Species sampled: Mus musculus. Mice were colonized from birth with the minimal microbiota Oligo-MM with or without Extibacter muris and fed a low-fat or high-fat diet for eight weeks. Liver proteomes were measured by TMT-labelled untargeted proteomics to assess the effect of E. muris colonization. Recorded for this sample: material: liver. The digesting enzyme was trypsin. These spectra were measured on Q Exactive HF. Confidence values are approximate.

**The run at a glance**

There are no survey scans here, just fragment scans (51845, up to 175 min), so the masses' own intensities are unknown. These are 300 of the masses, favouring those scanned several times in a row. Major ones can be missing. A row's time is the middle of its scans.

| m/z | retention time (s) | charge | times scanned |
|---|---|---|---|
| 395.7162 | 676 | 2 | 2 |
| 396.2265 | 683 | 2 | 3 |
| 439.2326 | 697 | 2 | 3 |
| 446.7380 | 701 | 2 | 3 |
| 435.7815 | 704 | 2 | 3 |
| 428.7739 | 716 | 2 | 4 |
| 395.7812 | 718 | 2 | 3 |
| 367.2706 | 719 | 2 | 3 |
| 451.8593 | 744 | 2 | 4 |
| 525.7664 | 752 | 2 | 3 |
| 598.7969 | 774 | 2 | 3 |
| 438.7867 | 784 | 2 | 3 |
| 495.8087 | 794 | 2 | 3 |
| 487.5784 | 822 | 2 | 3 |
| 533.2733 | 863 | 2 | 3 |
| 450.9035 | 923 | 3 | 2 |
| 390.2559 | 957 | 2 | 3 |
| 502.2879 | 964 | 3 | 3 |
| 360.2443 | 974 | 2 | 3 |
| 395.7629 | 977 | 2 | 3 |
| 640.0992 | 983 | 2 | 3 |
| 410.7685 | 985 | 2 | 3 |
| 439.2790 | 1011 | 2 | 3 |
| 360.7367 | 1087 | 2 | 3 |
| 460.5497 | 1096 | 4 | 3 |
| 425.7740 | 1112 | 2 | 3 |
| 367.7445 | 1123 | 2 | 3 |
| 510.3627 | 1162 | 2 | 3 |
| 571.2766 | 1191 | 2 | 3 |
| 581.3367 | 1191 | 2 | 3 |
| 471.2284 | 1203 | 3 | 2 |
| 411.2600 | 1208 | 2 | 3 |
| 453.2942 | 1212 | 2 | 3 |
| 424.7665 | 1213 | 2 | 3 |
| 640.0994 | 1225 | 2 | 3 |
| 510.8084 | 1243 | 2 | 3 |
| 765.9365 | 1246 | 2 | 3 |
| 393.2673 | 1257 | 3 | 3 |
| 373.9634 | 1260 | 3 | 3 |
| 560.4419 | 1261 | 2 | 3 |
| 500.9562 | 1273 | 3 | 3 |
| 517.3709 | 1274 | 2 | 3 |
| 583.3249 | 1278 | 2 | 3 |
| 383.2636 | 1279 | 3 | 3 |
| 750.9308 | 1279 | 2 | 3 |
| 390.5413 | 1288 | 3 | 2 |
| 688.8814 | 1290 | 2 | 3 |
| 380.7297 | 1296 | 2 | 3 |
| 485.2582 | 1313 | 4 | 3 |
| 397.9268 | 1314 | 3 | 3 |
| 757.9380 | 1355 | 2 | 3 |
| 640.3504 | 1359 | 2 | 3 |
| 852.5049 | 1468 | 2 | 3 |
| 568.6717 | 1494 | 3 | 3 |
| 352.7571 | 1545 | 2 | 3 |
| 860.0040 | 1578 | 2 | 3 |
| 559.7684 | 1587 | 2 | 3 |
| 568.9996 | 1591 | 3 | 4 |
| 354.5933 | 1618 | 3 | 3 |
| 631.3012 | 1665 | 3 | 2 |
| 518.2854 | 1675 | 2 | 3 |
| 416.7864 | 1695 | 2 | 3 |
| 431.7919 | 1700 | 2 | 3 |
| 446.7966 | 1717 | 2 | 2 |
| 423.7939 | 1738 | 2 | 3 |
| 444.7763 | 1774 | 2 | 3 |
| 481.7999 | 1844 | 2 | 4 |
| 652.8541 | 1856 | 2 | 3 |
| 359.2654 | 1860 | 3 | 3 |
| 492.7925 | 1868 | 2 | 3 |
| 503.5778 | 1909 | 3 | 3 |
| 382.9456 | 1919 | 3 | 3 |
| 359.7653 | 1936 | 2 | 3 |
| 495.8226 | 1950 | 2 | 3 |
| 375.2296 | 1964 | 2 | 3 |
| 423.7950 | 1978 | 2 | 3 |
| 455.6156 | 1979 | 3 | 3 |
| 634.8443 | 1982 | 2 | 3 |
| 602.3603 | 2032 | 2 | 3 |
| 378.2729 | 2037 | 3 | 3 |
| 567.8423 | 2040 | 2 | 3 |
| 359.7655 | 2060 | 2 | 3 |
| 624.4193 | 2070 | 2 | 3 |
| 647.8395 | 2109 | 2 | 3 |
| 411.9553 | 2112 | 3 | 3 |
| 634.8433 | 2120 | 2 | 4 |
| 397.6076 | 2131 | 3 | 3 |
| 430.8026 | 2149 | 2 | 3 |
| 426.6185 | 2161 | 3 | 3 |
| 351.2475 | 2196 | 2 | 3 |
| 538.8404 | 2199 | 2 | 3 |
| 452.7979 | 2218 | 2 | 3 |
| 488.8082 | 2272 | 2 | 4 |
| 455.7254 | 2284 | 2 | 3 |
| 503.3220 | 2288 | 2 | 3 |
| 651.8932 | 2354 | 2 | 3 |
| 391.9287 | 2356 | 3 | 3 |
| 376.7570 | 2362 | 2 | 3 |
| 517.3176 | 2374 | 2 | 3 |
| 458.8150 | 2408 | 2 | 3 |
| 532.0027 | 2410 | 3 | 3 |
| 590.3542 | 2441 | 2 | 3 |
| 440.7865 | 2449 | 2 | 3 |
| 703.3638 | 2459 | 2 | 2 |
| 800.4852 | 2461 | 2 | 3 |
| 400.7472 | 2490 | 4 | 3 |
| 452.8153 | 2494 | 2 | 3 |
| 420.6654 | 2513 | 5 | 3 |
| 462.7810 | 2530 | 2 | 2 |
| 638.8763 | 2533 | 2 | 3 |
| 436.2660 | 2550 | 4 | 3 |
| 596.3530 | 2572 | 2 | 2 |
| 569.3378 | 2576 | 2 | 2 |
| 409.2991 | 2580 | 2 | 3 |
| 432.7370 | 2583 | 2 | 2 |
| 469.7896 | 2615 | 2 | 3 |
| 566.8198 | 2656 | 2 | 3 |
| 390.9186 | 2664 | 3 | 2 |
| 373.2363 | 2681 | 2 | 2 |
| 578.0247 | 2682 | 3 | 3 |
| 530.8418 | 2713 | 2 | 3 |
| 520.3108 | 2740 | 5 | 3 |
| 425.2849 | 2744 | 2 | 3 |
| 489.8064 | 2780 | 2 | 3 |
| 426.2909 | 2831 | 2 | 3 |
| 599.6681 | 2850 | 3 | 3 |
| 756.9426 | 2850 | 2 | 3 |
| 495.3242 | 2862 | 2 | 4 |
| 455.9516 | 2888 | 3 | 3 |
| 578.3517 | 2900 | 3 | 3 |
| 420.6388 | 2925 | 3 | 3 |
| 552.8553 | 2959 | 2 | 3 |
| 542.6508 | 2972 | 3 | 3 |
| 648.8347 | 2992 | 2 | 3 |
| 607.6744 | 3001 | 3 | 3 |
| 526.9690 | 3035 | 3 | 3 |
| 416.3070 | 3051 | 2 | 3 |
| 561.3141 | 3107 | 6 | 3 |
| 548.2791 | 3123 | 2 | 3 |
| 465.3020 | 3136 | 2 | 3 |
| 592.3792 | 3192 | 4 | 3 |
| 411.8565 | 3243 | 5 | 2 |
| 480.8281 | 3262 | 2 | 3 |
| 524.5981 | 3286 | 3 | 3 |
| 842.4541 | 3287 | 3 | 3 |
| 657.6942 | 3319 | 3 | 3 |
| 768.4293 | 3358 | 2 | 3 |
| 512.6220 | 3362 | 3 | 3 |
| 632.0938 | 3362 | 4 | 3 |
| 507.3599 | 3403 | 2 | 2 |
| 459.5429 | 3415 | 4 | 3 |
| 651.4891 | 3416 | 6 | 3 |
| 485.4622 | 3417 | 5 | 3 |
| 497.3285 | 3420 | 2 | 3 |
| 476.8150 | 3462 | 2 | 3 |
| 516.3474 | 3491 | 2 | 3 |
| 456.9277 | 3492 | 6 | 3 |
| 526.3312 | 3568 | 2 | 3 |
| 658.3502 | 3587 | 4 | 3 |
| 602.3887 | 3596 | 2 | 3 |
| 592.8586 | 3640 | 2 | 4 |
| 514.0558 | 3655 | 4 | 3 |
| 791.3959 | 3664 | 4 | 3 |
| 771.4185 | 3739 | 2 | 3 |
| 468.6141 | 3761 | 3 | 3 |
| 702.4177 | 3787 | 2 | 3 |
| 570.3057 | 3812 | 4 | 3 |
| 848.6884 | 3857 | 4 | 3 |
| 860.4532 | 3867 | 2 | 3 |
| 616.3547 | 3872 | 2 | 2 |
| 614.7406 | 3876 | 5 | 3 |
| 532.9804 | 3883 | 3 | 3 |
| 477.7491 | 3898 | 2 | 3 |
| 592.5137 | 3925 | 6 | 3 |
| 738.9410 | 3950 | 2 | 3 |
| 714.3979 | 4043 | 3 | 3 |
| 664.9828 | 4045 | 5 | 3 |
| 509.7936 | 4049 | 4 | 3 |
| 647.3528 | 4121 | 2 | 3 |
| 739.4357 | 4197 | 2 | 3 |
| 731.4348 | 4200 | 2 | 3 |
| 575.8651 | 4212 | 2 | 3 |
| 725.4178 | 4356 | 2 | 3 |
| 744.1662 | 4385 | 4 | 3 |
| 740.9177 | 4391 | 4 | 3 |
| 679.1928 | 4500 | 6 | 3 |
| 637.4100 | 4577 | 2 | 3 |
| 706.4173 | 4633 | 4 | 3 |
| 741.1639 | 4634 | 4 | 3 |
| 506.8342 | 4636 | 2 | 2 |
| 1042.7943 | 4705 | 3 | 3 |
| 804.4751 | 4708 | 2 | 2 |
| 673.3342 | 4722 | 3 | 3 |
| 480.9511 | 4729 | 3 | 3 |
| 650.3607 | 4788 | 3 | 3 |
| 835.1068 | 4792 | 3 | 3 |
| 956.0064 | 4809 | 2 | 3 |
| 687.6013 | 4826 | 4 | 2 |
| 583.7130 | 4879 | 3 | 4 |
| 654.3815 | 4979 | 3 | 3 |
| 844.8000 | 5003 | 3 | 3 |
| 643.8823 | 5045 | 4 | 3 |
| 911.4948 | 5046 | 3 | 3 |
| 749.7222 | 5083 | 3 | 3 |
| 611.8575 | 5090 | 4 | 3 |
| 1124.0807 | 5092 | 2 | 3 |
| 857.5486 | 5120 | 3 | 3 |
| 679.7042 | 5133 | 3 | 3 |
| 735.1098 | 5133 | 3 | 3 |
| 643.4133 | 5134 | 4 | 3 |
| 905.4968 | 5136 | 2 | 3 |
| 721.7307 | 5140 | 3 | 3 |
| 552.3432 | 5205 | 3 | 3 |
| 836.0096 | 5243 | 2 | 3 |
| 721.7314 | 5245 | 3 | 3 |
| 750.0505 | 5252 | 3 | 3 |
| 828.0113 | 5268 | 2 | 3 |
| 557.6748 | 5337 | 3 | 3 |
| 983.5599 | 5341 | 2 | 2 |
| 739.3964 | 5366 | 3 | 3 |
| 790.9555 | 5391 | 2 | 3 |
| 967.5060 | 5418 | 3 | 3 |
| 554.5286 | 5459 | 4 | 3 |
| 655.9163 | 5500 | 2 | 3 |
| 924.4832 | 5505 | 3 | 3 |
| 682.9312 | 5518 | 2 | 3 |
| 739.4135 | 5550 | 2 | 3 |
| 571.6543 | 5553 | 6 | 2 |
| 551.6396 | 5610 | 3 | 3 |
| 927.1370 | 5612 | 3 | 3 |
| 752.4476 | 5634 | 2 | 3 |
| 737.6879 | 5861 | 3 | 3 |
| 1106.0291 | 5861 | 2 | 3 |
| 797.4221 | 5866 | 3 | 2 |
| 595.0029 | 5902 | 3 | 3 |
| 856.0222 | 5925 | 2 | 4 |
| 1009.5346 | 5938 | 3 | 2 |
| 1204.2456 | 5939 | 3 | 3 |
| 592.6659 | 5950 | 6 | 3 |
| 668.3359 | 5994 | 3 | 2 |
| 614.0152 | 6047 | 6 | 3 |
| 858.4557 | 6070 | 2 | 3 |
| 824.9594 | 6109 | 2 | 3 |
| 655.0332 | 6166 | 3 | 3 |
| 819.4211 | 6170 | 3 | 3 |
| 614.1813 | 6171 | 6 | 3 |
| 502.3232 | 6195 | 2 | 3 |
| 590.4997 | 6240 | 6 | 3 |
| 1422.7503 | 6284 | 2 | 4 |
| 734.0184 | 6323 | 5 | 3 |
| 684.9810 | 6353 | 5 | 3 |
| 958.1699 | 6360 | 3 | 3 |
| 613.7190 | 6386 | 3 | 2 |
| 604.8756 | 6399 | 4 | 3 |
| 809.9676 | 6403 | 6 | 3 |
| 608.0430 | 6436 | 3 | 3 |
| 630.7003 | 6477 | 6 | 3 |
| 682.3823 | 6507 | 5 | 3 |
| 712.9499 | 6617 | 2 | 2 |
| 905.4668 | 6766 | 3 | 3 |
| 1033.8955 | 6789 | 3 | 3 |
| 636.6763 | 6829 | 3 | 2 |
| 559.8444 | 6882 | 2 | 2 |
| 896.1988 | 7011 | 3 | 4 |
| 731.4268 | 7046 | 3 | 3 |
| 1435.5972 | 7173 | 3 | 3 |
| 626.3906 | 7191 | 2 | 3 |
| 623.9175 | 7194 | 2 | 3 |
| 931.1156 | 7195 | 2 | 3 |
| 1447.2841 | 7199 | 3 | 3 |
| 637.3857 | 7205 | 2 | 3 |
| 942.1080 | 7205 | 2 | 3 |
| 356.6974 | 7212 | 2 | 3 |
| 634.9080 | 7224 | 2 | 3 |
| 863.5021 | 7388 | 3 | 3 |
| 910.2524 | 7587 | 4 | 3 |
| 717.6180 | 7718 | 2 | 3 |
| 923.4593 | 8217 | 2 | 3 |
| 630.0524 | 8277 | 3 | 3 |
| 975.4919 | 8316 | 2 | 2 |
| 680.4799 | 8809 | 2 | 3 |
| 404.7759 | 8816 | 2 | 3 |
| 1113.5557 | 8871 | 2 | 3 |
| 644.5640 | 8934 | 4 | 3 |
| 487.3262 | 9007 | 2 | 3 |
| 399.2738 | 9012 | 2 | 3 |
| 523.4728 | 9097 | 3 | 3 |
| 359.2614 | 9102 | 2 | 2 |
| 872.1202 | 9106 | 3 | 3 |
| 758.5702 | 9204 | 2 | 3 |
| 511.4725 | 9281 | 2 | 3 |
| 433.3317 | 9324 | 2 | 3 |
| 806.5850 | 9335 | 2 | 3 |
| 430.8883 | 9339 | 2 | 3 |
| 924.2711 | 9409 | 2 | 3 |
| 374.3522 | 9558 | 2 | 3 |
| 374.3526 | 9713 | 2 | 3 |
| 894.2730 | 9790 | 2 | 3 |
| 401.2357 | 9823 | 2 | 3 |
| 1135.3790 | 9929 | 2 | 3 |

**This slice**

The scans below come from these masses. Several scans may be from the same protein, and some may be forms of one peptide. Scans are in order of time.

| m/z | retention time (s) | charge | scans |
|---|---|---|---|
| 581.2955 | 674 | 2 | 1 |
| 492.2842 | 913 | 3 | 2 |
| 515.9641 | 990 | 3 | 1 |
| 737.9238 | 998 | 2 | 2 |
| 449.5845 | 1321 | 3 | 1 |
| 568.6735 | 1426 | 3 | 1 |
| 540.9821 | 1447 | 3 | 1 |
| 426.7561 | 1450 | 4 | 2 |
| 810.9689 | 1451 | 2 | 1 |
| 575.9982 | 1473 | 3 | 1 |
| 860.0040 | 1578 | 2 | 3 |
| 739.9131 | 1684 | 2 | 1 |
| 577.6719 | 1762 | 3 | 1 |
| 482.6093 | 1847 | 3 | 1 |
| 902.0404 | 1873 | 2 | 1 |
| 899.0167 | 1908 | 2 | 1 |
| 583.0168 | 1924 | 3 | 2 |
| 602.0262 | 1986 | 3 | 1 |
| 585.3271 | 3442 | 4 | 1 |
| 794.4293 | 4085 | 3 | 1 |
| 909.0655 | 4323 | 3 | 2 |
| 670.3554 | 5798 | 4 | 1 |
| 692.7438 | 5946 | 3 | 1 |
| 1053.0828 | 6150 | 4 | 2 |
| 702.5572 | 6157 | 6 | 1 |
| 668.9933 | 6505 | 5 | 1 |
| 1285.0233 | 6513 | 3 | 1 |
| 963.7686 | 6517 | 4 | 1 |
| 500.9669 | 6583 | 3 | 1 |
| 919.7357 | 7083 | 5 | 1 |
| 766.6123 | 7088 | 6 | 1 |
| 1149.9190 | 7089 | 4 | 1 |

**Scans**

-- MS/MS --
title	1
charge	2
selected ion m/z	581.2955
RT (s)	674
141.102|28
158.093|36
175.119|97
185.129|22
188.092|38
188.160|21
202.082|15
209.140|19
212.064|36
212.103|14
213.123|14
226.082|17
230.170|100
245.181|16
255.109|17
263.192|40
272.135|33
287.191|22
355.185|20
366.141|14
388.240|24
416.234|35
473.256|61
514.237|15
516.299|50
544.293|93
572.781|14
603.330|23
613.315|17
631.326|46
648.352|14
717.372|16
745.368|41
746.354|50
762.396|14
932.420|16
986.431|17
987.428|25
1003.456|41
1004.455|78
Matched peaks: 175.12 -> y1 | 746.35 -> y7 | 287.19 -> b1 | 416.23 -> b2 | 473.26 -> b3 | 544.29 -> b4 | 631.33 -> b5 | 745.37 -> b6 | 158.09 -> y1-NH3 | 272.14 -> y2-NH3 | 514.24 -> y4-NH3 | 613.32 -> b5-H2O | 388.24 -> a2 | 516.30 -> a4 | 603.33 -> a5 | 717.37 -> a6 | 572.78 -> precursor-NH3^2 | 202.08 -> internal SN | 230.17 -> whole tag
Call: (+229.16)-GEGASNQNR 99%

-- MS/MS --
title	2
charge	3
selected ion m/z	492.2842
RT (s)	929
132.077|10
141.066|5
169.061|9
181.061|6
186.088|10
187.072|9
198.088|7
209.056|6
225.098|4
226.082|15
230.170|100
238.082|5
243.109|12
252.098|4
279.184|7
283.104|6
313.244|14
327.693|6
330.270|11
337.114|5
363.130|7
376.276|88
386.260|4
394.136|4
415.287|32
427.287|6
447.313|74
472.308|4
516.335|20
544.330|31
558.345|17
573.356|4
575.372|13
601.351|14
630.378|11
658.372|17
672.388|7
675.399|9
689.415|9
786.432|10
Matched peaks: 376.28 -> y1 | 447.31 -> y2 | 575.37 -> y3 | 689.42 -> y4 | 415.29 -> b2 | 544.33 -> b3 | 601.35 -> b4 | 658.37 -> b5 | 786.43 -> b6 | 558.35 -> y3-NH3 | 672.39 -> y4-NH3 | 330.27 -> a1 | 516.34 -> a3 | 573.36 -> a4 | 630.38 -> a5 | 169.06 -> internal GE-H2O | 186.09 -> internal GQ | 187.07 -> internal GE | 243.11 -> internal QN | 230.17 -> whole tag
Call: K(+229.16)GEGGQNQAK(+229.16) 95%

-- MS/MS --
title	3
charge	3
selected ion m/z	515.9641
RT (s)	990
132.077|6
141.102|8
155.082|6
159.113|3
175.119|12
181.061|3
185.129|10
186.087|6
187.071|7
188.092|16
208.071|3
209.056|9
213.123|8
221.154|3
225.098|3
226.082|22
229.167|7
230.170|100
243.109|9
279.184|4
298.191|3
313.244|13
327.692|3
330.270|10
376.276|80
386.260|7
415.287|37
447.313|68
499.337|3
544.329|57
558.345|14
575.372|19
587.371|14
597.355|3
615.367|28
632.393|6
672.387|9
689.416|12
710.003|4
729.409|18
Matched peaks: 376.28 -> y1 | 447.31 -> y2 | 575.37 -> y3 | 689.42 -> y4 | 415.29 -> b2 | 544.33 -> b3 | 615.37 -> b4 | 729.41 -> b5 | 558.35 -> y3-NH3 | 672.39 -> y4-NH3 | 597.36 -> b4-H2O | 330.27 -> a1 | 587.37 -> a4 | 186.09 -> internal AN | 187.07 -> internal GE | 243.11 -> internal NQ | 230.17 -> whole tag
Call: K(+229.16)GEANQNQAK(+229.16) 98%

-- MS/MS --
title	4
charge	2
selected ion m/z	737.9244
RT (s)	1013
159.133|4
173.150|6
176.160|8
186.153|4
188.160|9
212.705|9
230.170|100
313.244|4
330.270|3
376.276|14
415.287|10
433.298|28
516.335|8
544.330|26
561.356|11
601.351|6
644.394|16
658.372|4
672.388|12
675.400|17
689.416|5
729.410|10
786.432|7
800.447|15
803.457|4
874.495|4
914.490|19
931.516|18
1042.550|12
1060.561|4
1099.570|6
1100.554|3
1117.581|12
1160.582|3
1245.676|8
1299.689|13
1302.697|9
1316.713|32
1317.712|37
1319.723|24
Matched peaks: 376.28 -> y1 | 433.30 -> y2 | 561.36 -> y3 | 675.40 -> y4 | 803.46 -> y5 | 874.50 -> y6 | 931.52 -> y7 | 1060.56 -> y8 | 1117.58 -> y9 | 415.29 -> b2 | 544.33 -> b3 | 601.35 -> b4 | 672.39 -> b5 | 800.45 -> b6 | 914.49 -> b7 | 1042.55 -> b8 | 1099.57 -> b9 | 658.37 -> y4-NH3 | 786.43 -> y5-NH3 | 1100.55 -> y9-NH3 | 330.27 -> a1 | 516.34 -> a3 | 644.39 -> a5 | 729.41 -> precursor-NH3^2 | 230.17 -> whole tag
Call: K(+229.16)GEGAQNQGK(+229.16) 85% / (+229.16)-KGEGAQNQGK(+229.16) 15%
The site of the modification is ambiguous.

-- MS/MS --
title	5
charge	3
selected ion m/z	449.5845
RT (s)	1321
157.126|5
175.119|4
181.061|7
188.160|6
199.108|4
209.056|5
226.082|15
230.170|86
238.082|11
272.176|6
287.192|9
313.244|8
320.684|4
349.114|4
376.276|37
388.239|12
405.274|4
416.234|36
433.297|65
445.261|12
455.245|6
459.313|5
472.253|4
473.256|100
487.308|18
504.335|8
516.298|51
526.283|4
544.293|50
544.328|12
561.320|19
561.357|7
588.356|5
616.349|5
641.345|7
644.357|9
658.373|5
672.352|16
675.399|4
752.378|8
Compared with scan 4, this peptide measures about 128.10 Da lighter. Shared peaks include scan 4's y1, y2, y3 and y4. Shifted by that mass: scan 4's b2 to 287.19 (b1 here), b3 to 416.23 (b2 here), b4 to 473.26 (b3 here), b5 to 544.29 (b4 here), b6 to 672.35 (b5 here).
Matched peaks: 376.28 -> y1 | 433.30 -> y2 | 561.36 -> y3 | 675.40 -> y4 | 287.19 -> b1 | 416.23 -> b2 | 473.26 -> b3 | 544.29 -> b4 | 672.35 -> b5 | 544.33 -> y3-NH3 | 658.37 -> y4-NH3 | 455.25 -> b3-H2O | 526.28 -> b4-H2O | 388.24 -> a2 | 445.26 -> a3 | 516.30 -> a4 | 644.36 -> a5 | 230.17 -> whole tag
Call: (+229.16)-GEGAQNQGK(+229.16) 99%

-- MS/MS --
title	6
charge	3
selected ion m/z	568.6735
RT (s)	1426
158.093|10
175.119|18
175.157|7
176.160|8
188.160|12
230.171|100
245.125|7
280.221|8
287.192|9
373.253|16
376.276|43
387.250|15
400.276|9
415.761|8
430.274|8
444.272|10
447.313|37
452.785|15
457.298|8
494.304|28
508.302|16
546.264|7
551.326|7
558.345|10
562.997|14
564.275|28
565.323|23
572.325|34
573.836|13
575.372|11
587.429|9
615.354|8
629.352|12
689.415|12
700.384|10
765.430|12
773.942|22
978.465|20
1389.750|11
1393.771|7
Against scan 2, the neutral mass is about 229.17 Da heavier. Recurring here: scan 2's y1, y2, y3 and y4.
Matched peaks: 376.28 -> y1 | 447.31 -> y2 | 575.37 -> y3 | 689.42 -> y4 | 587.43 -> b1 | 387.25 -> b3^2 | 415.76 -> b4^2 | 444.27 -> b5^2 | 508.30 -> b6^2 | 565.32 -> b7^2 | 629.35 -> b8^2 | 558.35 -> y3-NH3 | 563.00 -> precursor-NH3^3 | 230.17 -> whole tag
Call: (+229.16)-K(+229.16)GEGGQNQAK(+229.16) 99%
Probable co-eluting peptide: (+229.16)-GLGDQSSSR [z=2] - 175.12 -> y1 | 400.28 -> b2 | 457.30 -> b3 | 564.28 -> y5 | 572.33 -> b4 | 700.38 -> b5

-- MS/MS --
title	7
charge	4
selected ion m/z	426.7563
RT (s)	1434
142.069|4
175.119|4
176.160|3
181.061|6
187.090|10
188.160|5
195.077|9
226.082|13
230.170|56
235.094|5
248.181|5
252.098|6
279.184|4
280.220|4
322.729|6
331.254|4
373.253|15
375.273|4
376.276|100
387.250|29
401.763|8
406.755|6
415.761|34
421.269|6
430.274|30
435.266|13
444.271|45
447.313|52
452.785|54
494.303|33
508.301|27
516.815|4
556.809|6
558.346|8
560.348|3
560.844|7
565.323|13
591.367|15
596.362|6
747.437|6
Same neutral mass as scan 6, in a different charge state and at about the same time. The peaks in common include scan 6's b3^2, b4^2, b5^2, b6^2, b7^2, y1 and y2.
Matched peaks: 376.28 -> y1 | 447.31 -> y2 | 322.73 -> b2^2 | 387.25 -> b3^2 | 415.76 -> b4^2 | 444.27 -> b5^2 | 508.30 -> b6^2 | 565.32 -> b7^2 | 558.35 -> y3-NH3 | 406.76 -> b4-H2O^2 | 435.27 -> b5-H2O^2 | 556.81 -> b7-NH3^2 | 230.17 -> whole tag
Call: (+229.16)-K(+229.16)GEGGQNQAK(+229.16) 99%

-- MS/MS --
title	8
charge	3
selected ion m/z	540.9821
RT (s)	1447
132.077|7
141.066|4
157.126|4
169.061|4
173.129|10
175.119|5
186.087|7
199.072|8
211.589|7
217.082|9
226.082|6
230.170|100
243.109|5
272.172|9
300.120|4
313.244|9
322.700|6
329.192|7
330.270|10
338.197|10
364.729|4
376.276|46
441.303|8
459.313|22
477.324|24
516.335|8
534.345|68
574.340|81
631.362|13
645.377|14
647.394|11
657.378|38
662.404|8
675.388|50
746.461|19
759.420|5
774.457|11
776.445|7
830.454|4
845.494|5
Matched peaks: 376.28 -> y1 | 477.32 -> y2 | 534.35 -> y3 | 662.40 -> y4 | 776.45 -> y5 | 459.31 -> b2 | 574.34 -> b3 | 675.39 -> b4 | 338.20 -> b4^2 | 774.46 -> b5 | 845.49 -> b6 | 516.34 -> y3-H2O | 645.38 -> y4-NH3 | 322.70 -> y4-H2O^2 | 759.42 -> y5-NH3 | 830.45 -> y6-NH3 | 441.30 -> b2-H2O | 657.38 -> b4-H2O | 329.19 -> b4-H2O^2 | 330.27 -> a1 | 647.39 -> a4 | 746.46 -> a5 | 186.09 -> internal AN | 199.07 -> internal TD-H2O | 217.08 -> internal TD | 243.11 -> internal NQ | 230.17 -> whole tag
Call: K(+229.16)TDTVANQGTK(+229.16) 85% / (+229.16)-KTDTVANQGTK(+229.16) 10%
The site of the modification is ambiguous.

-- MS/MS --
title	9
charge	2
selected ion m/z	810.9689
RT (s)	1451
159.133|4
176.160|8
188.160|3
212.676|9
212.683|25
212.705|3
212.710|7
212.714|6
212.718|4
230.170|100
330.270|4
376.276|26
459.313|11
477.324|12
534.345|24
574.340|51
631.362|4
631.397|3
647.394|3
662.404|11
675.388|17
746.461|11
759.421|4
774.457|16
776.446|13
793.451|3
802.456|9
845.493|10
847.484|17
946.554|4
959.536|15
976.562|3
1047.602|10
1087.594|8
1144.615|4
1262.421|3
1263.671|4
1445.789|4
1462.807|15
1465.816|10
The same neutral mass as scan 8, at another charge and at about the same time. Recurring here: that scan's b4, b5, b6, y1, y2, y3, y4 and y5.
Matched peaks: 376.28 -> y1 | 477.32 -> y2 | 534.35 -> y3 | 662.40 -> y4 | 776.45 -> y5 | 847.48 -> y6 | 946.55 -> y7 | 1047.60 -> y8 | 1263.67 -> y10 | 459.31 -> b2 | 574.34 -> b3 | 675.39 -> b4 | 774.46 -> b5 | 845.49 -> b6 | 959.54 -> b7 | 1087.59 -> b8 | 1144.62 -> b9 | 759.42 -> y5-NH3 | 330.27 -> a1 | 647.39 -> a4 | 746.46 -> a5 | 802.46 -> precursor-NH3^2 | 230.17 -> whole tag
Call: K(+229.16)TDTVANQGTK(+229.16) 98%

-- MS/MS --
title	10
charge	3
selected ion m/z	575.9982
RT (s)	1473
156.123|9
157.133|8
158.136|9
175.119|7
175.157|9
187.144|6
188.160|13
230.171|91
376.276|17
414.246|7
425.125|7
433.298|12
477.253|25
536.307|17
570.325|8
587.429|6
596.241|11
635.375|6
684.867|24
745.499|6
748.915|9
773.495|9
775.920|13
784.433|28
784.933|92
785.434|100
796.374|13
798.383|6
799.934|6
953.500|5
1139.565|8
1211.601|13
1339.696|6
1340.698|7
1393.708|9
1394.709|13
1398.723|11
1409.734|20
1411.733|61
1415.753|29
Matched peaks: nothing assigned
Call: no confident match

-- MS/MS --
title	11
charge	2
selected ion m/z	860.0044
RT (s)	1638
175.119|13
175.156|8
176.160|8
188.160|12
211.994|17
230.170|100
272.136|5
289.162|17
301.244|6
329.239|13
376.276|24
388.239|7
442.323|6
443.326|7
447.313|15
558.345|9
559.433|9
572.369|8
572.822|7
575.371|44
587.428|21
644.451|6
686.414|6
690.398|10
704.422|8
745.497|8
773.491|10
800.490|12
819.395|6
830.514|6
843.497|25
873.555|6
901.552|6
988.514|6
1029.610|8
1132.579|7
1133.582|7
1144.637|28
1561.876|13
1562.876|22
Matched peaks: 376.28 -> y1 | 447.31 -> y2 | 575.37 -> y3 | 690.40 -> y4 | 1132.58 -> y9 | 587.43 -> b1 | 644.45 -> b2 | 773.49 -> b3 | 830.51 -> b4 | 901.55 -> b5 | 1029.61 -> b6 | 1144.64 -> b7 | 572.82 -> b7^2 | 558.35 -> y3-NH3 | 559.43 -> a1 | 745.50 -> a3 | 873.56 -> a5 | 230.17 -> whole tag | 1133.58 -> y9 iso1
Call: (+229.16)-K(+229.16)GEGAQN(+0.98)QAK(+229.16) 99%

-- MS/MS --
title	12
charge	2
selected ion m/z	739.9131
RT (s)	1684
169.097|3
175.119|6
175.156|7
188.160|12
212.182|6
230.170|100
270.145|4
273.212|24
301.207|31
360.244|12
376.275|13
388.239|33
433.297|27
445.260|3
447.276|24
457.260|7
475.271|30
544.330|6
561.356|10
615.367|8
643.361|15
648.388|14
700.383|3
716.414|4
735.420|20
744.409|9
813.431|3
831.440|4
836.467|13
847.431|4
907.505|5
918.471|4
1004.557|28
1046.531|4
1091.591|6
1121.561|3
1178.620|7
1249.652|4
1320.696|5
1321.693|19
Matched peaks: 376.28 -> y1 | 433.30 -> y2 | 561.36 -> y3 | 648.39 -> y4 | 735.42 -> y5 | 836.47 -> y6 | 907.51 -> y7 | 1004.56 -> y8 | 1091.59 -> y9 | 1178.62 -> y10 | 301.21 -> b1 | 388.24 -> b2 | 475.27 -> b3 | 643.36 -> b5 | 744.41 -> b6 | 831.44 -> b7 | 918.47 -> b8 | 1046.53 -> b9 | 544.33 -> y3-NH3 | 457.26 -> b3-H2O | 813.43 -> b7-H2O | 273.21 -> a1 | 360.24 -> a2 | 447.28 -> a3 | 615.37 -> a5 | 716.41 -> a6 | 169.10 -> internal PA | 270.15 -> internal PAT | 230.17 -> whole tag
Call: (+229.16)-ASSPATSSQGK(+229.16) 99%

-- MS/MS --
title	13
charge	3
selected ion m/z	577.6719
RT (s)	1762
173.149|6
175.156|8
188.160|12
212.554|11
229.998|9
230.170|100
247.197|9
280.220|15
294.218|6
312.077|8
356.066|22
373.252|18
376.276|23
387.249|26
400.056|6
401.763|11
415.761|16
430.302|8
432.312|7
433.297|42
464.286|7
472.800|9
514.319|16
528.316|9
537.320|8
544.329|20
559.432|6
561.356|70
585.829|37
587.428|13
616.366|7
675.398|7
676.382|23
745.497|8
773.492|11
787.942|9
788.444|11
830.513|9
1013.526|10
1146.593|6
Matched peaks: 376.28 -> y1 | 433.30 -> y2 | 561.36 -> y3 | 676.38 -> y4 | 587.43 -> b1 | 294.22 -> b1^2 | 773.49 -> b3 | 387.25 -> b3^2 | 830.51 -> b4 | 415.76 -> b4^2 | 464.29 -> b5^2 | 528.32 -> b6^2 | 585.83 -> b7^2 | 544.33 -> y3-NH3 | 559.43 -> a1 | 745.50 -> a3 | 230.17 -> whole tag
Call: (+229.16)-K(+229.16)GEGPQN(+0.98)QGK(+229.16) 99%

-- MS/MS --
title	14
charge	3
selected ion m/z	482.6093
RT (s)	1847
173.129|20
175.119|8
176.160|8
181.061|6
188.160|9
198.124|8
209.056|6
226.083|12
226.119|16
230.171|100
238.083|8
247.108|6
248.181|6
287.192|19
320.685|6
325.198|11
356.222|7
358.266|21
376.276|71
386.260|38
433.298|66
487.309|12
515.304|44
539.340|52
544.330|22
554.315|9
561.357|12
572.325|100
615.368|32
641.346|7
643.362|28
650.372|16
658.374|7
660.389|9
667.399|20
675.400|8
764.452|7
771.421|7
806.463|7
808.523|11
Matched peaks: 376.28 -> y1 | 433.30 -> y2 | 561.36 -> y3 | 675.40 -> y4 | 287.19 -> b1 | 386.26 -> b2 | 515.30 -> b3 | 572.33 -> b4 | 643.36 -> b5 | 771.42 -> b6 | 544.33 -> y3-NH3 | 658.37 -> y4-NH3 | 554.32 -> b4-H2O | 358.27 -> a2 | 487.31 -> a3 | 615.37 -> a5 | 230.17 -> whole tag
Call: (+229.16)-GVEGAQNQGK(+229.16) 99%

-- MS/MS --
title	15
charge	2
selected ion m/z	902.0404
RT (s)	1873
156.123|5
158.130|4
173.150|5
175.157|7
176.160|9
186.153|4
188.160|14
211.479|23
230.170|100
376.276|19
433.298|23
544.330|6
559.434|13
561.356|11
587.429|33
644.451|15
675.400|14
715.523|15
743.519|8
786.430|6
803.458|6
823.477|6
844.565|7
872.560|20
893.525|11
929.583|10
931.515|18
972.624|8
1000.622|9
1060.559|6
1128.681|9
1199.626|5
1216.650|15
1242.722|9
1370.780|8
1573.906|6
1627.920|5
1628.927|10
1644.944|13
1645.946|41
Relative to scan 14, this peptide measures about 357.26 Da heavier. Shared peaks include scan 14's y1, y2, y3 and y4. Shifted by that mass: that scan's b1 to 644.45 (b2 here), b2 to 743.52 (b3 here), b3 to 872.56 (b4 here), b4 to 929.58 (b5 here), b5 to 1000.62 (b6 here).
Matched peaks: 376.28 -> y1 | 433.30 -> y2 | 561.36 -> y3 | 675.40 -> y4 | 803.46 -> y5 | 931.52 -> y7 | 1060.56 -> y8 | 1216.65 -> y10 | 587.43 -> b1 | 644.45 -> b2 | 743.52 -> b3 | 872.56 -> b4 | 929.58 -> b5 | 1000.62 -> b6 | 1128.68 -> b7 | 1242.72 -> b8 | 1370.78 -> b9 | 544.33 -> y3-NH3 | 786.43 -> y5-NH3 | 1199.63 -> y10-NH3 | 559.43 -> a1 | 715.52 -> a3 | 844.57 -> a4 | 972.62 -> a6 | 893.53 -> precursor-NH3^2 | 230.17 -> whole tag
Call: (+229.16)-K(+229.16)GVEGAQNQGK(+229.16) 99%

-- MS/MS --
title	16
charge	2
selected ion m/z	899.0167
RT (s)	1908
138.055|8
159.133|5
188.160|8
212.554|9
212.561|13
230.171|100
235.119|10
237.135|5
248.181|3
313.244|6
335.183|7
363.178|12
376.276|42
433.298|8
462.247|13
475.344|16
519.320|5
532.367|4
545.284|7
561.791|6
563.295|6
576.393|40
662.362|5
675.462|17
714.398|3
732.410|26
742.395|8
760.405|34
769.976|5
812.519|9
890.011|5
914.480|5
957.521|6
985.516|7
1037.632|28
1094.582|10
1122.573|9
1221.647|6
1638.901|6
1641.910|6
Matched peaks: 376.28 -> y1 | 475.34 -> y2 | 576.39 -> y3 | 675.46 -> y4 | 812.52 -> y5 | 1037.63 -> y8 | 519.32 -> y8^2 | 769.98 -> y11^2 | 760.41 -> b5 | 914.48 -> b7 | 985.52 -> b8 | 1122.57 -> b9 | 561.79 -> b9^2 | 1221.65 -> b10 | 742.40 -> b5-H2O | 732.41 -> a5 | 957.52 -> a8 | 1094.58 -> a9 | 890.01 -> precursor-H2O^2 | 237.14 -> internal HV | 363.18 -> internal PGAH | 462.25 -> internal PGAHV | 563.30 -> internal PGAHVT | 230.17 -> whole tag
Call: EESGK(+229.16)PGAHVTVK(+229.16) 99%

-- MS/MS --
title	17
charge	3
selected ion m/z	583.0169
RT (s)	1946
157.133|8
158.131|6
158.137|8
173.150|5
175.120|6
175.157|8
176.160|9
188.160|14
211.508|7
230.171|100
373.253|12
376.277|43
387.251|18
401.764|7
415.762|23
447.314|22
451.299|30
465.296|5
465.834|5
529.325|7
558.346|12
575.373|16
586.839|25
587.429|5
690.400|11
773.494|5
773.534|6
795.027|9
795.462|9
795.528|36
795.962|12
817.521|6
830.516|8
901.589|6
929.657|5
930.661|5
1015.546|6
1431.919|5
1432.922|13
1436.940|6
Matched peaks: 376.28 -> y1 | 447.31 -> y2 | 575.37 -> y3 | 690.40 -> y4 | 587.43 -> b1 | 773.49 -> b3 | 387.25 -> b3^2 | 830.52 -> b4 | 415.76 -> b4^2 | 465.30 -> b5^2 | 529.33 -> b6^2 | 586.84 -> b7^2 | 558.35 -> y3-NH3 | 230.17 -> whole tag
Call: (+229.16)-K(+229.16)GEGVQN(+0.98)QAK(+229.16) 99%

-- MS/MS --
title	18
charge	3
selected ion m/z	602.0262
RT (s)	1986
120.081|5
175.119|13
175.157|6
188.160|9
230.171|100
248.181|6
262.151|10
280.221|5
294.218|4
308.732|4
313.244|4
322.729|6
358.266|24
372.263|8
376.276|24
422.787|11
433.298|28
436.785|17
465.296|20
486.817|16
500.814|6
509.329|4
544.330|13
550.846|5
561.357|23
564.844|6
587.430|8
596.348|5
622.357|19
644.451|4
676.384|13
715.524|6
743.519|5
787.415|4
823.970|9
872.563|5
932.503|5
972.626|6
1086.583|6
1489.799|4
Relative to scan 15, the neutral mass is about 0.99 Da heavier. Shared peaks include that scan's b1, b2, b3, b4, y1, y2 and y3. Shifted by that mass: that scan's y4 to 676.38, y7 to 932.50.
Matched peaks: 376.28 -> y1 | 433.30 -> y2 | 561.36 -> y3 | 676.38 -> y4 | 932.50 -> y7 | 587.43 -> b1 | 294.22 -> b1^2 | 644.45 -> b2 | 322.73 -> b2^2 | 743.52 -> b3 | 372.26 -> b3^2 | 872.56 -> b4 | 436.79 -> b4^2 | 465.30 -> b5^2 | 500.81 -> b6^2 | 564.84 -> b7^2 | 622.36 -> b8^2 | 358.27 -> y1-H2O | 544.33 -> y3-NH3 | 787.42 -> y5-NH3 | 715.52 -> a3 | 596.35 -> precursor-NH3^3 | 230.17 -> whole tag
Call: (+229.16)-K(+229.16)GVEGAQN(+0.98)QGK(+229.16) 99%

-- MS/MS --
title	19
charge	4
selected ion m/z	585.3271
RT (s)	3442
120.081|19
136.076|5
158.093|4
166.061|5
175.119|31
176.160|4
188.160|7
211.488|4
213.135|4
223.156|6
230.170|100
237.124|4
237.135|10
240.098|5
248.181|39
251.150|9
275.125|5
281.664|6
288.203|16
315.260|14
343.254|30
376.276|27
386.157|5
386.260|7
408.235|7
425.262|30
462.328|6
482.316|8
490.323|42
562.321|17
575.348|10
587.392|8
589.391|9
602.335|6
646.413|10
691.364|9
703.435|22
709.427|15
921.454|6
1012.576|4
Matched peaks: 175.12 -> y1 | 288.20 -> y2 | 425.26 -> y3 | 213.14 -> y3^2 | 562.32 -> y4 | 281.66 -> y4^2 | 691.36 -> y5 | 921.45 -> y7 | 343.25 -> b1 | 490.32 -> b2 | 589.39 -> b3 | 646.41 -> b4 | 703.44 -> b5 | 587.39 -> b7^2 | 709.43 -> b9^2 | 158.09 -> y1-NH3 | 408.24 -> y3-NH3 | 315.26 -> a1 | 462.33 -> a2 | 223.16 -> internal HL-CO | 251.15 -> internal HL | 275.13 -> internal HH | 602.34 -> internal K(+229.16)ED | 120.08 -> imm F | 230.17 -> whole tag
Call: (+229.16)-IFVGGIK(+229.16)EDTEEHHLR 50% / (+229.16)-LFVGGIK(+229.16)EDTEEHHLR 50%
The sequence fits with Ile and with Leu.

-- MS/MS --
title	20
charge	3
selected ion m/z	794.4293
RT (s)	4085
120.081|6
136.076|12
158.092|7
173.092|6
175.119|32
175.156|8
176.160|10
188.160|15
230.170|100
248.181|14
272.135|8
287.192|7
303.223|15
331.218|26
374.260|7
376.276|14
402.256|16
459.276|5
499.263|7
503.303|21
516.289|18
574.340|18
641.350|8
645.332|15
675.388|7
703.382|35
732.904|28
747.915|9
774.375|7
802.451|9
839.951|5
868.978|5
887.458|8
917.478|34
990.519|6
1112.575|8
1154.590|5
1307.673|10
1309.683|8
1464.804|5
Matched peaks: 175.12 -> y1 | 516.29 -> y4 | 645.33 -> y5 | 774.38 -> y6 | 887.46 -> y7 | 1464.80 -> y10 | 732.90 -> y10^2 | 839.95 -> y12^2 | 331.22 -> b1 | 402.26 -> b2 | 503.30 -> b3 | 574.34 -> b4 | 703.38 -> b5 | 802.45 -> b6 | 917.48 -> b7 | 747.92 -> b10^2 | 868.98 -> b12^2 | 990.52 -> b14^2 | 158.09 -> y1-NH3 | 272.14 -> y2-NH3 | 499.26 -> y4-NH3 | 303.22 -> a1 | 374.26 -> a2 | 675.39 -> a5 | 173.09 -> internal AT | 136.08 -> imm Y | 230.17 -> whole tag
Call: (+229.16)-TATAEVDYGK(+229.16)LEENLNR 99%

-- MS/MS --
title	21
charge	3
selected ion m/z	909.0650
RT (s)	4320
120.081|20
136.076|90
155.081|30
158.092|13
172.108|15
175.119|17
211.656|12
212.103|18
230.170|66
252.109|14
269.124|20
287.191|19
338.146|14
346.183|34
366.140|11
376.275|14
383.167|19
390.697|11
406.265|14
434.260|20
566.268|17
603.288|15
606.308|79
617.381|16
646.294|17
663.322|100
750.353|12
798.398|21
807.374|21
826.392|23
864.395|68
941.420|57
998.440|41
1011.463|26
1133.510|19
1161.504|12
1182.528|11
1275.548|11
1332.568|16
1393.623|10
Matched peaks: 175.12 -> y1 | 346.18 -> y4 | 566.27 -> y6 | 750.35 -> y8 | 807.37 -> y9 | 864.40 -> y10 | 1011.46 -> y11 | 1182.53 -> y13 | 1393.62 -> y16 | 287.19 -> b1 | 434.26 -> b2 | 606.31 -> b4 | 826.39 -> b6 | 941.42 -> b7 | 998.44 -> b8 | 1161.50 -> b9 | 1275.55 -> b11 | 1332.57 -> b12 | 158.09 -> y1-NH3 | 646.29 -> y7-NH3 | 406.27 -> a2 | 798.40 -> a6 | 1133.51 -> a9 | 155.08 -> internal GP | 212.10 -> internal GGP | 269.12 -> internal GGGP | 383.17 -> internal PGGGN | 120.08 -> imm F | 136.08 -> imm Y | 230.17 -> whole tag
Call: (+229.16)-GFGDGYN(+0.98)GYGGGPGGGNFGGSPGYGGGR 99%

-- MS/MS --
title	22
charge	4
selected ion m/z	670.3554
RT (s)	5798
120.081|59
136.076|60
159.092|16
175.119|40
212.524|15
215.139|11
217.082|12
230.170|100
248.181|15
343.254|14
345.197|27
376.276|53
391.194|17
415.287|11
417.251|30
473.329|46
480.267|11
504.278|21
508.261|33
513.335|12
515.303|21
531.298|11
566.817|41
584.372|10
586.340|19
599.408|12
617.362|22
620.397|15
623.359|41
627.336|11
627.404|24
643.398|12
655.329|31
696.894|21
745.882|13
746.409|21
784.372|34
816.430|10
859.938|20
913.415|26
Matched peaks: 175.12 -> y1 | 391.19 -> y3 | 504.28 -> y4 | 617.36 -> y5 | 746.41 -> y6 | 345.20 -> b1 | 508.26 -> b2 | 655.33 -> b3 | 784.37 -> b4 | 913.42 -> b5 | 745.88 -> b8^2 | 859.94 -> b10^2 | 480.27 -> a2 | 627.34 -> a3 | 215.14 -> internal TI | 217.08 -> internal DT | 415.29 -> internal GK(+229.16) | 643.40 -> internal GK(+229.16)ID | 120.08 -> imm F | 136.08 -> imm Y | 230.17 -> whole tag
Call: (+229.16)-DYFEEYGK(+229.16)IDTIEIITDR 99%

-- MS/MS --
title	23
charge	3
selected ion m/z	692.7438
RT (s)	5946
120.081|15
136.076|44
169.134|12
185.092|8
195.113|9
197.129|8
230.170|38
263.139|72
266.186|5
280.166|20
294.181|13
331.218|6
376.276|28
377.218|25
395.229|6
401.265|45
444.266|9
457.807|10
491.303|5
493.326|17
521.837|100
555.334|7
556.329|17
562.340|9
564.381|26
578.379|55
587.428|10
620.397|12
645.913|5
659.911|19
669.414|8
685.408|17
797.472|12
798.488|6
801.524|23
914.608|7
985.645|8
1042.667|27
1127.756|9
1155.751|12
Matched peaks: 263.14 -> y2 | 587.43 -> b1 | 801.52 -> b3 | 401.27 -> b3^2 | 914.61 -> b4 | 457.81 -> b4^2 | 985.65 -> b5 | 493.33 -> b5^2 | 1042.67 -> b6 | 521.84 -> b6^2 | 1155.75 -> b7 | 578.38 -> b7^2 | 659.91 -> b8^2 | 1127.76 -> a7 | 169.13 -> internal PV-CO | 195.11 -> internal PP | 197.13 -> internal PV | 294.18 -> internal PPV | 395.23 -> internal PPVT | 120.08 -> imm F | 136.08 -> imm Y | 230.17 -> whole tag
Call: (+229.16)-K(+229.16)VDIAGIYPPVTTPF 99%

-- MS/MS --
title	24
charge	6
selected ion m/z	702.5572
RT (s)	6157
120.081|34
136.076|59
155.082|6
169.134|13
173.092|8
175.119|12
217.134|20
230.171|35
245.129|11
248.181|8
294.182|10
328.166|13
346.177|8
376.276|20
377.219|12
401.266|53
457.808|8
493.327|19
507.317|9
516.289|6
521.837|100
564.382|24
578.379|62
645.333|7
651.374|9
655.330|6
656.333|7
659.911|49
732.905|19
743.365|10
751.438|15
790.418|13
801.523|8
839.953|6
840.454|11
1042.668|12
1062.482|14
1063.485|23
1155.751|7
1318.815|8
Matched peaks: 175.12 -> y1 | 516.29 -> y4 | 645.33 -> y5 | 651.37 -> y9^2 | 732.91 -> y10^2 | 790.42 -> y11^2 | 839.95 -> y12^2 | 801.52 -> b3 | 401.27 -> b3^2 | 457.81 -> b4^2 | 493.33 -> b5^2 | 1042.67 -> b6 | 521.84 -> b6^2 | 1155.75 -> b7 | 578.38 -> b7^2 | 1318.82 -> b8 | 659.91 -> b8^2 | 155.08 -> internal TA-H2O | 173.09 -> internal TA | 217.13 -> internal PF-CO | 245.13 -> internal PF | 294.18 -> internal PPV | 328.17 -> internal TPF-H2O | 346.18 -> internal TPF | 120.08 -> imm F | 136.08 -> imm Y | 230.17 -> whole tag | 840.45 -> y12^2 iso1
Call: (+229.16)-K(+229.16)VDIAGIYPPVTTPFTATAEVDYGK(+229.16)LEENLNR via the M+1 peak 90%

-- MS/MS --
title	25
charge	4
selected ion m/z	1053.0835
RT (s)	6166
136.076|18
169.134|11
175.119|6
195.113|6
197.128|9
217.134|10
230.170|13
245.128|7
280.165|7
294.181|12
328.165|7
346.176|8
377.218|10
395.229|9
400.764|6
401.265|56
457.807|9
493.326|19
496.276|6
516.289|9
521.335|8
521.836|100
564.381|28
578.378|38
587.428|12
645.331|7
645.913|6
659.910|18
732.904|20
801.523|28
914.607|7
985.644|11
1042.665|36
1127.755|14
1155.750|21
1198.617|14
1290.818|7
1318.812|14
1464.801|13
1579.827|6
Against scan 20, this peptide measures about 1828.04 Da heavier. Shared peaks include that scan's y1, y4, y5, y10 and y10^2.
Matched peaks: 175.12 -> y1 | 516.29 -> y4 | 645.33 -> y5 | 1464.80 -> y10 | 732.90 -> y10^2 | 1579.83 -> y11 | 1198.62 -> y19^2 | 587.43 -> b1 | 801.52 -> b3 | 401.27 -> b3^2 | 914.61 -> b4 | 457.81 -> b4^2 | 985.64 -> b5 | 493.33 -> b5^2 | 1042.67 -> b6 | 521.84 -> b6^2 | 1155.75 -> b7 | 578.38 -> b7^2 | 1318.81 -> b8 | 659.91 -> b8^2 | 1127.76 -> a7 | 1290.82 -> a8 | 169.13 -> internal PV-CO | 195.11 -> internal PP | 197.13 -> internal PV | 217.13 -> internal PF-CO | 245.13 -> internal PF | 294.18 -> internal PPV | 328.17 -> internal TPF-H2O | 346.18 -> internal TPF | 395.23 -> internal PPVT | 496.28 -> internal PPVTT | 136.08 -> imm Y | 230.17 -> whole tag
Call: (+229.16)-K(+229.16)VDIAGIYPPVTTPFTATAEVDYGK(+229.16)LEENLNR 90%

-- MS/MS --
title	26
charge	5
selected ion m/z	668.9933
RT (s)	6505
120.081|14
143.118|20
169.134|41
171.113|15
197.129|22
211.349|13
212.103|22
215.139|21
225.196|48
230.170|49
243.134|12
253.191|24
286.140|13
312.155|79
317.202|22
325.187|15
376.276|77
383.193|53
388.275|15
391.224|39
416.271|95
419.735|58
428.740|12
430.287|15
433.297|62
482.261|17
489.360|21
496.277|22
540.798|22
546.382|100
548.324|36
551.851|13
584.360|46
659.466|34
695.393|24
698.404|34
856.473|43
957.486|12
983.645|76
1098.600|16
Matched peaks: 376.28 -> y1 | 489.36 -> y2 | 546.38 -> y3 | 659.47 -> y4 | 983.65 -> y7 | 317.20 -> b1 | 416.27 -> b2 | 584.36 -> b4 | 698.40 -> b5 | 856.47 -> b7 | 1098.60 -> b9 | 388.28 -> a2 | 143.12 -> internal GL-CO | 169.13 -> internal VP-CO | 171.11 -> internal GL | 197.13 -> internal VP | 212.10 -> internal PN | 215.14 -> internal TL | 243.13 -> internal LE | 286.14 -> internal VDA | 312.16 -> internal PVD | 325.19 -> internal PNI | 383.19 -> internal PVDA | 482.26 -> internal PVDAV | 230.17 -> whole tag
Call: (+229.16)-SVPANTGLELPVDAVVTLSQHPNIIGLK(+229.16) 90%

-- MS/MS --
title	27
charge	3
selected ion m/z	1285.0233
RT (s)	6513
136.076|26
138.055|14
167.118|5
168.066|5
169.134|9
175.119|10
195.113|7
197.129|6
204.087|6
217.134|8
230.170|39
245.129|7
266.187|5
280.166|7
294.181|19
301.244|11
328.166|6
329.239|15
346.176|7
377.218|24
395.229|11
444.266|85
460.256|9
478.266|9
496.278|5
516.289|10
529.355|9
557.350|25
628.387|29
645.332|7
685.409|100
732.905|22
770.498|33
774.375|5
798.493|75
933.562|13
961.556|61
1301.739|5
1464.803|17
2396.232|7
Matched peaks: 175.12 -> y1 | 516.29 -> y4 | 645.33 -> y5 | 774.38 -> y6 | 1301.74 -> y9 | 1464.80 -> y10 | 732.91 -> y10^2 | 2396.23 -> y19 | 329.24 -> b1 | 444.27 -> b2 | 557.35 -> b3 | 628.39 -> b4 | 685.41 -> b5 | 798.49 -> b6 | 961.56 -> b7 | 301.24 -> a1 | 529.36 -> a3 | 770.50 -> a6 | 933.56 -> a7 | 167.12 -> internal PP-CO | 169.13 -> internal PV-CO | 195.11 -> internal PP | 197.13 -> internal PV | 217.13 -> internal PF-CO | 245.13 -> internal PF | 294.18 -> internal PPV | 328.17 -> internal TPF-H2O | 346.18 -> internal TPF | 395.23 -> internal PPVT | 496.28 -> internal PPVTT | 136.08 -> imm Y | 230.17 -> whole tag
Call: (+229.16)-VDIAGIYPPVTTPFTATAEVDYGK(+229.16)LEENLNR via the M+1 peak 90%

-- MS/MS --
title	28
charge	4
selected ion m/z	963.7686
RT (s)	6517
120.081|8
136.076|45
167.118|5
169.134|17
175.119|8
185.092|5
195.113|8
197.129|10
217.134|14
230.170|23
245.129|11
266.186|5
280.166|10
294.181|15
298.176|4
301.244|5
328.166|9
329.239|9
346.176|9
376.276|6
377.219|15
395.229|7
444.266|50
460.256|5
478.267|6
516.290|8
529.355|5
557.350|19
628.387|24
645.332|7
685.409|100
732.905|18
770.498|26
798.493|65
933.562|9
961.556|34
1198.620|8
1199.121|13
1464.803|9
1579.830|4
Compared with scan 25, the neutral mass is about 357.26 Da lighter. Recurring here: that scan's y1, y4, y5, y10, y10^2, y11 and y19^2. Moved by the same mass: that scan's b3 to 444.27 (b2 here), b4 to 557.35 (b3 here), b5 to 628.39 (b4 here), b6 to 685.41 (b5 here), b7 to 798.49 (b6 here).
Matched peaks: 175.12 -> y1 | 516.29 -> y4 | 645.33 -> y5 | 1464.80 -> y10 | 732.91 -> y10^2 | 1579.83 -> y11 | 1198.62 -> y19^2 | 329.24 -> b1 | 444.27 -> b2 | 557.35 -> b3 | 628.39 -> b4 | 685.41 -> b5 | 798.49 -> b6 | 961.56 -> b7 | 301.24 -> a1 | 529.36 -> a3 | 770.50 -> a6 | 933.56 -> a7 | 167.12 -> internal PP-CO | 169.13 -> internal PV-CO | 195.11 -> internal PP | 197.13 -> internal PV | 217.13 -> internal PF-CO | 245.13 -> internal PF | 280.17 -> internal PVT-H2O | 294.18 -> internal PPV | 298.18 -> internal PVT | 328.17 -> internal TPF-H2O | 346.18 -> internal TPF | 395.23 -> internal PPVT | 120.08 -> imm F | 136.08 -> imm Y | 230.17 -> whole tag | 1199.12 -> y19^2 iso1
Call: (+229.16)-VDIAGIYPPVTTPFTATAEVDYGK(+229.16)LEENLNR 90%

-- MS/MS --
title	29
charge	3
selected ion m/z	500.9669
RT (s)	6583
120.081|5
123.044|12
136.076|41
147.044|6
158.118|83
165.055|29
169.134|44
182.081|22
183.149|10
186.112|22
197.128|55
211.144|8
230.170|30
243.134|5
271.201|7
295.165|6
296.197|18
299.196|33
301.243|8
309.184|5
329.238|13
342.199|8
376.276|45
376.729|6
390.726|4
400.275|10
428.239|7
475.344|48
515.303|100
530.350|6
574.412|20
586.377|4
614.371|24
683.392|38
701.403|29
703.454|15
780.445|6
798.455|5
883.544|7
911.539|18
Matched peaks: 182.08 -> y1 | 295.17 -> y2 | 329.24 -> b1 | 400.28 -> b2 | 515.30 -> b3 | 614.37 -> b4 | 701.40 -> b5 | 798.46 -> b6 | 911.54 -> b7 | 683.39 -> b5-H2O | 780.45 -> b6-H2O | 301.24 -> a1 | 586.38 -> a4 | 883.54 -> a7 | 296.20 -> internal PVV | 136.08 -> imm Y | 230.17 -> whole tag
Call: (+229.16)-VADVSPIPVVLY 99%

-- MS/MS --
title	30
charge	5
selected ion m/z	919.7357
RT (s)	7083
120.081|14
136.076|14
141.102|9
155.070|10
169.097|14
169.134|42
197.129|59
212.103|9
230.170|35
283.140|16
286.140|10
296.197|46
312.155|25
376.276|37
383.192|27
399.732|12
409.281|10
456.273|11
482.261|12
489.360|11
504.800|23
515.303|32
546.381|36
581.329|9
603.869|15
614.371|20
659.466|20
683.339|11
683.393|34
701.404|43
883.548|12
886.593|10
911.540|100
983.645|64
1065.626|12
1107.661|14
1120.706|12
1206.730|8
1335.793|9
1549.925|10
Matched peaks: 376.28 -> y1 | 489.36 -> y2 | 546.38 -> y3 | 659.47 -> y4 | 886.59 -> y6 | 983.65 -> y7 | 1120.71 -> y8 | 1335.79 -> y10 | 1549.93 -> y12 | 1065.63 -> y18^2 | 515.30 -> b3 | 614.37 -> b4 | 701.40 -> b5 | 911.54 -> b7 | 1107.66 -> b9 | 1206.73 -> b10 | 683.39 -> b5-H2O | 883.55 -> a7 | 141.10 -> internal PA-CO | 169.10 -> internal PA | 169.13 -> internal PV-CO | 197.13 -> internal PV | 212.10 -> internal PN | 283.14 -> internal PAN | 286.14 -> internal ADV | 296.20 -> internal PVV | 312.16 -> internal PVD | 383.19 -> internal PVDA | 409.28 -> internal IPVV | 482.26 -> internal PVDAV | 581.33 -> internal PVDAVV | 136.08 -> imm Y | 230.17 -> whole tag
Call: (+229.16)-VADVSPIPVVLYSVPANTGLELPVDAVVTLSQHPNIIGLK(+229.16) via the M+1 peak 85% / anything else 15%

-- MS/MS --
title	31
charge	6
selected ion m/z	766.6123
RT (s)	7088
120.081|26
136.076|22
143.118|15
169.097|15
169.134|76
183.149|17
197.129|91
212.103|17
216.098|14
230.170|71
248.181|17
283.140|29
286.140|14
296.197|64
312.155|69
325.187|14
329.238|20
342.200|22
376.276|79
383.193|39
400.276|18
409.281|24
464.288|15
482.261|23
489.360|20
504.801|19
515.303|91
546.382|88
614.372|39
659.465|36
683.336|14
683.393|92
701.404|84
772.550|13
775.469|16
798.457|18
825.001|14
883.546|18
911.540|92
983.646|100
Matched peaks: 376.28 -> y1 | 489.36 -> y2 | 546.38 -> y3 | 659.47 -> y4 | 772.55 -> y5 | 983.65 -> y7 | 775.47 -> y12^2 | 825.00 -> y13^2 | 329.24 -> b1 | 400.28 -> b2 | 515.30 -> b3 | 614.37 -> b4 | 701.40 -> b5 | 798.46 -> b6 | 911.54 -> b7 | 683.39 -> b5-H2O | 883.55 -> a7 | 169.10 -> internal PA | 169.13 -> internal PV-CO | 197.13 -> internal PV | 212.10 -> internal PN | 216.10 -> internal NT | 283.14 -> internal PAN | 286.14 -> internal ADV | 296.20 -> internal PVV | 312.16 -> internal PVD | 325.19 -> internal PNI | 383.19 -> internal PVDA | 409.28 -> internal IPVV | 482.26 -> internal PVDAV | 136.08 -> imm Y | 230.17 -> whole tag
Call: (+229.16)-VADVSPIPVVLYSVPANTGLELPVDAVVTLSQHPNIIGLK(+229.16) via the M+1 peak 85% / anything else 15%

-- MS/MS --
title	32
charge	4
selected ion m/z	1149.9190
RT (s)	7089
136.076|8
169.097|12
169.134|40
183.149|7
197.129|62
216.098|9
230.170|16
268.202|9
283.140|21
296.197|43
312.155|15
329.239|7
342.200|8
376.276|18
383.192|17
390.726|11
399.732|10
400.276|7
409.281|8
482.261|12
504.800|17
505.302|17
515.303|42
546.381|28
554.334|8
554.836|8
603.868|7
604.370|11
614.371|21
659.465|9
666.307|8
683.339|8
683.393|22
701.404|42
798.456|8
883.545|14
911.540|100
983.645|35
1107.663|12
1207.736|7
Matched peaks: 376.28 -> y1 | 546.38 -> y3 | 659.47 -> y4 | 983.65 -> y7 | 329.24 -> b1 | 400.28 -> b2 | 515.30 -> b3 | 614.37 -> b4 | 701.40 -> b5 | 798.46 -> b6 | 911.54 -> b7 | 1107.66 -> b9 | 683.39 -> b5-H2O | 883.55 -> a7 | 169.10 -> internal PA | 169.13 -> internal PV-CO | 197.13 -> internal PV | 216.10 -> internal NT | 283.14 -> internal PAN | 296.20 -> internal PVV | 312.16 -> internal PVD | 383.19 -> internal PVDA | 409.28 -> internal IPVV | 482.26 -> internal PVDAV | 136.08 -> imm Y | 230.17 -> whole tag
Call: (+229.16)-VADVSPIPVVLYSVPANTGLELPVDAVVTLSQHPNIIGLK(+229.16) via the M+3 peak 85% / anything else 15%

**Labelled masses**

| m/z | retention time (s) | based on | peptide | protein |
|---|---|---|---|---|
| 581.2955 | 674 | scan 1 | (+229.16)-GEGASNQNR | Rrbp1 |
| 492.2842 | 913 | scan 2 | K(+229.16)GEGGQNQAK(+229.16) | Rrbp1 |
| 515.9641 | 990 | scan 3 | K(+229.16)GEANQNQAK(+229.16) | Rrbp1 |
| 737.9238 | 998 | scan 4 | K(+229.16)GEGAQNQGK(+229.16) (site uncertain) | Rrbp1 |
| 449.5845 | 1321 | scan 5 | (+229.16)-GEGAQNQGK(+229.16) | Rrbp1 |
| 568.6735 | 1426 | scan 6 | (+229.16)-K(+229.16)GEGGQNQAK(+229.16) | Rrbp1 |
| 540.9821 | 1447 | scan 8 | K(+229.16)TDTVANQGTK(+229.16) (site uncertain) | Rrbp1 |
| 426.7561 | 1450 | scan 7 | (+229.16)-K(+229.16)GEGGQNQAK(+229.16) | Rrbp1 |
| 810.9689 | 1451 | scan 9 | K(+229.16)TDTVANQGTK(+229.16) | Rrbp1 |
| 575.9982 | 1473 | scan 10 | unknown | - |
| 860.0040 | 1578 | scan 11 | (+229.16)-K(+229.16)GEGAQN(+0.98)QAK(+229.16) | Rrbp1 |
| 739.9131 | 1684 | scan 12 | (+229.16)-ASSPATSSQGK(+229.16) | Rrbp1 |
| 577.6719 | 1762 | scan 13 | (+229.16)-K(+229.16)GEGPQN(+0.98)QGK(+229.16) | Rrbp1 |
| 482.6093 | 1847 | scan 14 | (+229.16)-GVEGAQNQGK(+229.16) | Rrbp1 |
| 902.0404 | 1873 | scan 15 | (+229.16)-K(+229.16)GVEGAQNQGK(+229.16) | Rrbp1 |
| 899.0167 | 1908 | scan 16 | EESGK(+229.16)PGAHVTVK(+229.16) | Hnrnpa2b1 |
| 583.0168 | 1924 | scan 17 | (+229.16)-K(+229.16)GEGVQN(+0.98)QAK(+229.16) | Rrbp1 |
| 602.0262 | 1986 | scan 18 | (+229.16)-K(+229.16)GVEGAQN(+0.98)QGK(+229.16) | Rrbp1 |
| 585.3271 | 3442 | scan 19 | (+229.16)-IFVGGIK(+229.16)EDTEEHHLR (I or L uncertain) | Hnrnpa2b1 (or a close relative) |
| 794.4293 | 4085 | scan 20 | (+229.16)-TATAEVDYGK(+229.16)LEENLNR | Hoga1 |
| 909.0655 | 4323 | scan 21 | (+229.16)-GFGDGYN(+0.98)GYGGGPGGGNFGGSPGYGGGR | Hnrnpa2b1 |
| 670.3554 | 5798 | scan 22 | (+229.16)-DYFEEYGK(+229.16)IDTIEIITDR | Hnrnpa2b1 |
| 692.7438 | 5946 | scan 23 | (+229.16)-K(+229.16)VDIAGIYPPVTTPF | Hoga1 |
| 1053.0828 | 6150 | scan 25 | (+229.16)-K(+229.16)VDIAGIYPPVTTPFTATAEVDYGK(+229.16)LEENLNR | Hoga1 |
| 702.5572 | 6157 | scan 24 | (+229.16)-K(+229.16)VDIAGIYPPVTTPFTATAEVDYGK(+229.16)LEENLNR via the M+1 peak | Hoga1 |
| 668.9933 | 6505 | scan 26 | (+229.16)-SVPANTGLELPVDAVVTLSQHPNIIGLK(+229.16) | Hoga1 |
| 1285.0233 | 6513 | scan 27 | (+229.16)-VDIAGIYPPVTTPFTATAEVDYGK(+229.16)LEENLNR via the M+1 peak | Hoga1 |
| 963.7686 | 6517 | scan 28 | (+229.16)-VDIAGIYPPVTTPFTATAEVDYGK(+229.16)LEENLNR | Hoga1 |
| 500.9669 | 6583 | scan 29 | (+229.16)-VADVSPIPVVLY | Hoga1 |
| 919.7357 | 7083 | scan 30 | (+229.16)-VADVSPIPVVLYSVPANTGLELPVDAVVTLSQHPNIIGLK(+229.16) via the M+1 peak | Hoga1 |
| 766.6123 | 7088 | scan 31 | (+229.16)-VADVSPIPVVLYSVPANTGLELPVDAVVTLSQHPNIIGLK(+229.16) via the M+1 peak | Hoga1 |
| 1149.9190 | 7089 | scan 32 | (+229.16)-VADVSPIPVVLYSVPANTGLELPVDAVVTLSQHPNIIGLK(+229.16) via the M+3 peak | Hoga1 |

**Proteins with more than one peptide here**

- Scans 1, 2, 3, 4, 5, 6, 7, 8, 9, 11, 12, 13, 14, 15, 17 and 18: 12 peptides of Ribosome-binding protein 1 (Rrbp1, Q99PL5). These scans cover residues 189-199, 210-229, 260-269, 370-400, 411-420 and 733-752 of its 1605 residues.
- Scans 16, 19, 21 and 22: 4 peptides of Heterogeneous nuclear ribonucleoproteins A2/B1 (Hnrnpa2b1, O88569). These scans cover residues 100-112, 114-147 and 239-266 of its 353 residues. 1 of the peptides could also come from a close relative.
- Scans 20, 23, 24, 25, 26, 27, 28, 29, 30, 31 and 32: 7 peptides of 4-hydroxy-2-oxoglutarate aldolase, mitochondrial (Hoga1, Q9DCU9). These scans cover residues 26-57 and 151-190 of its 321 residues.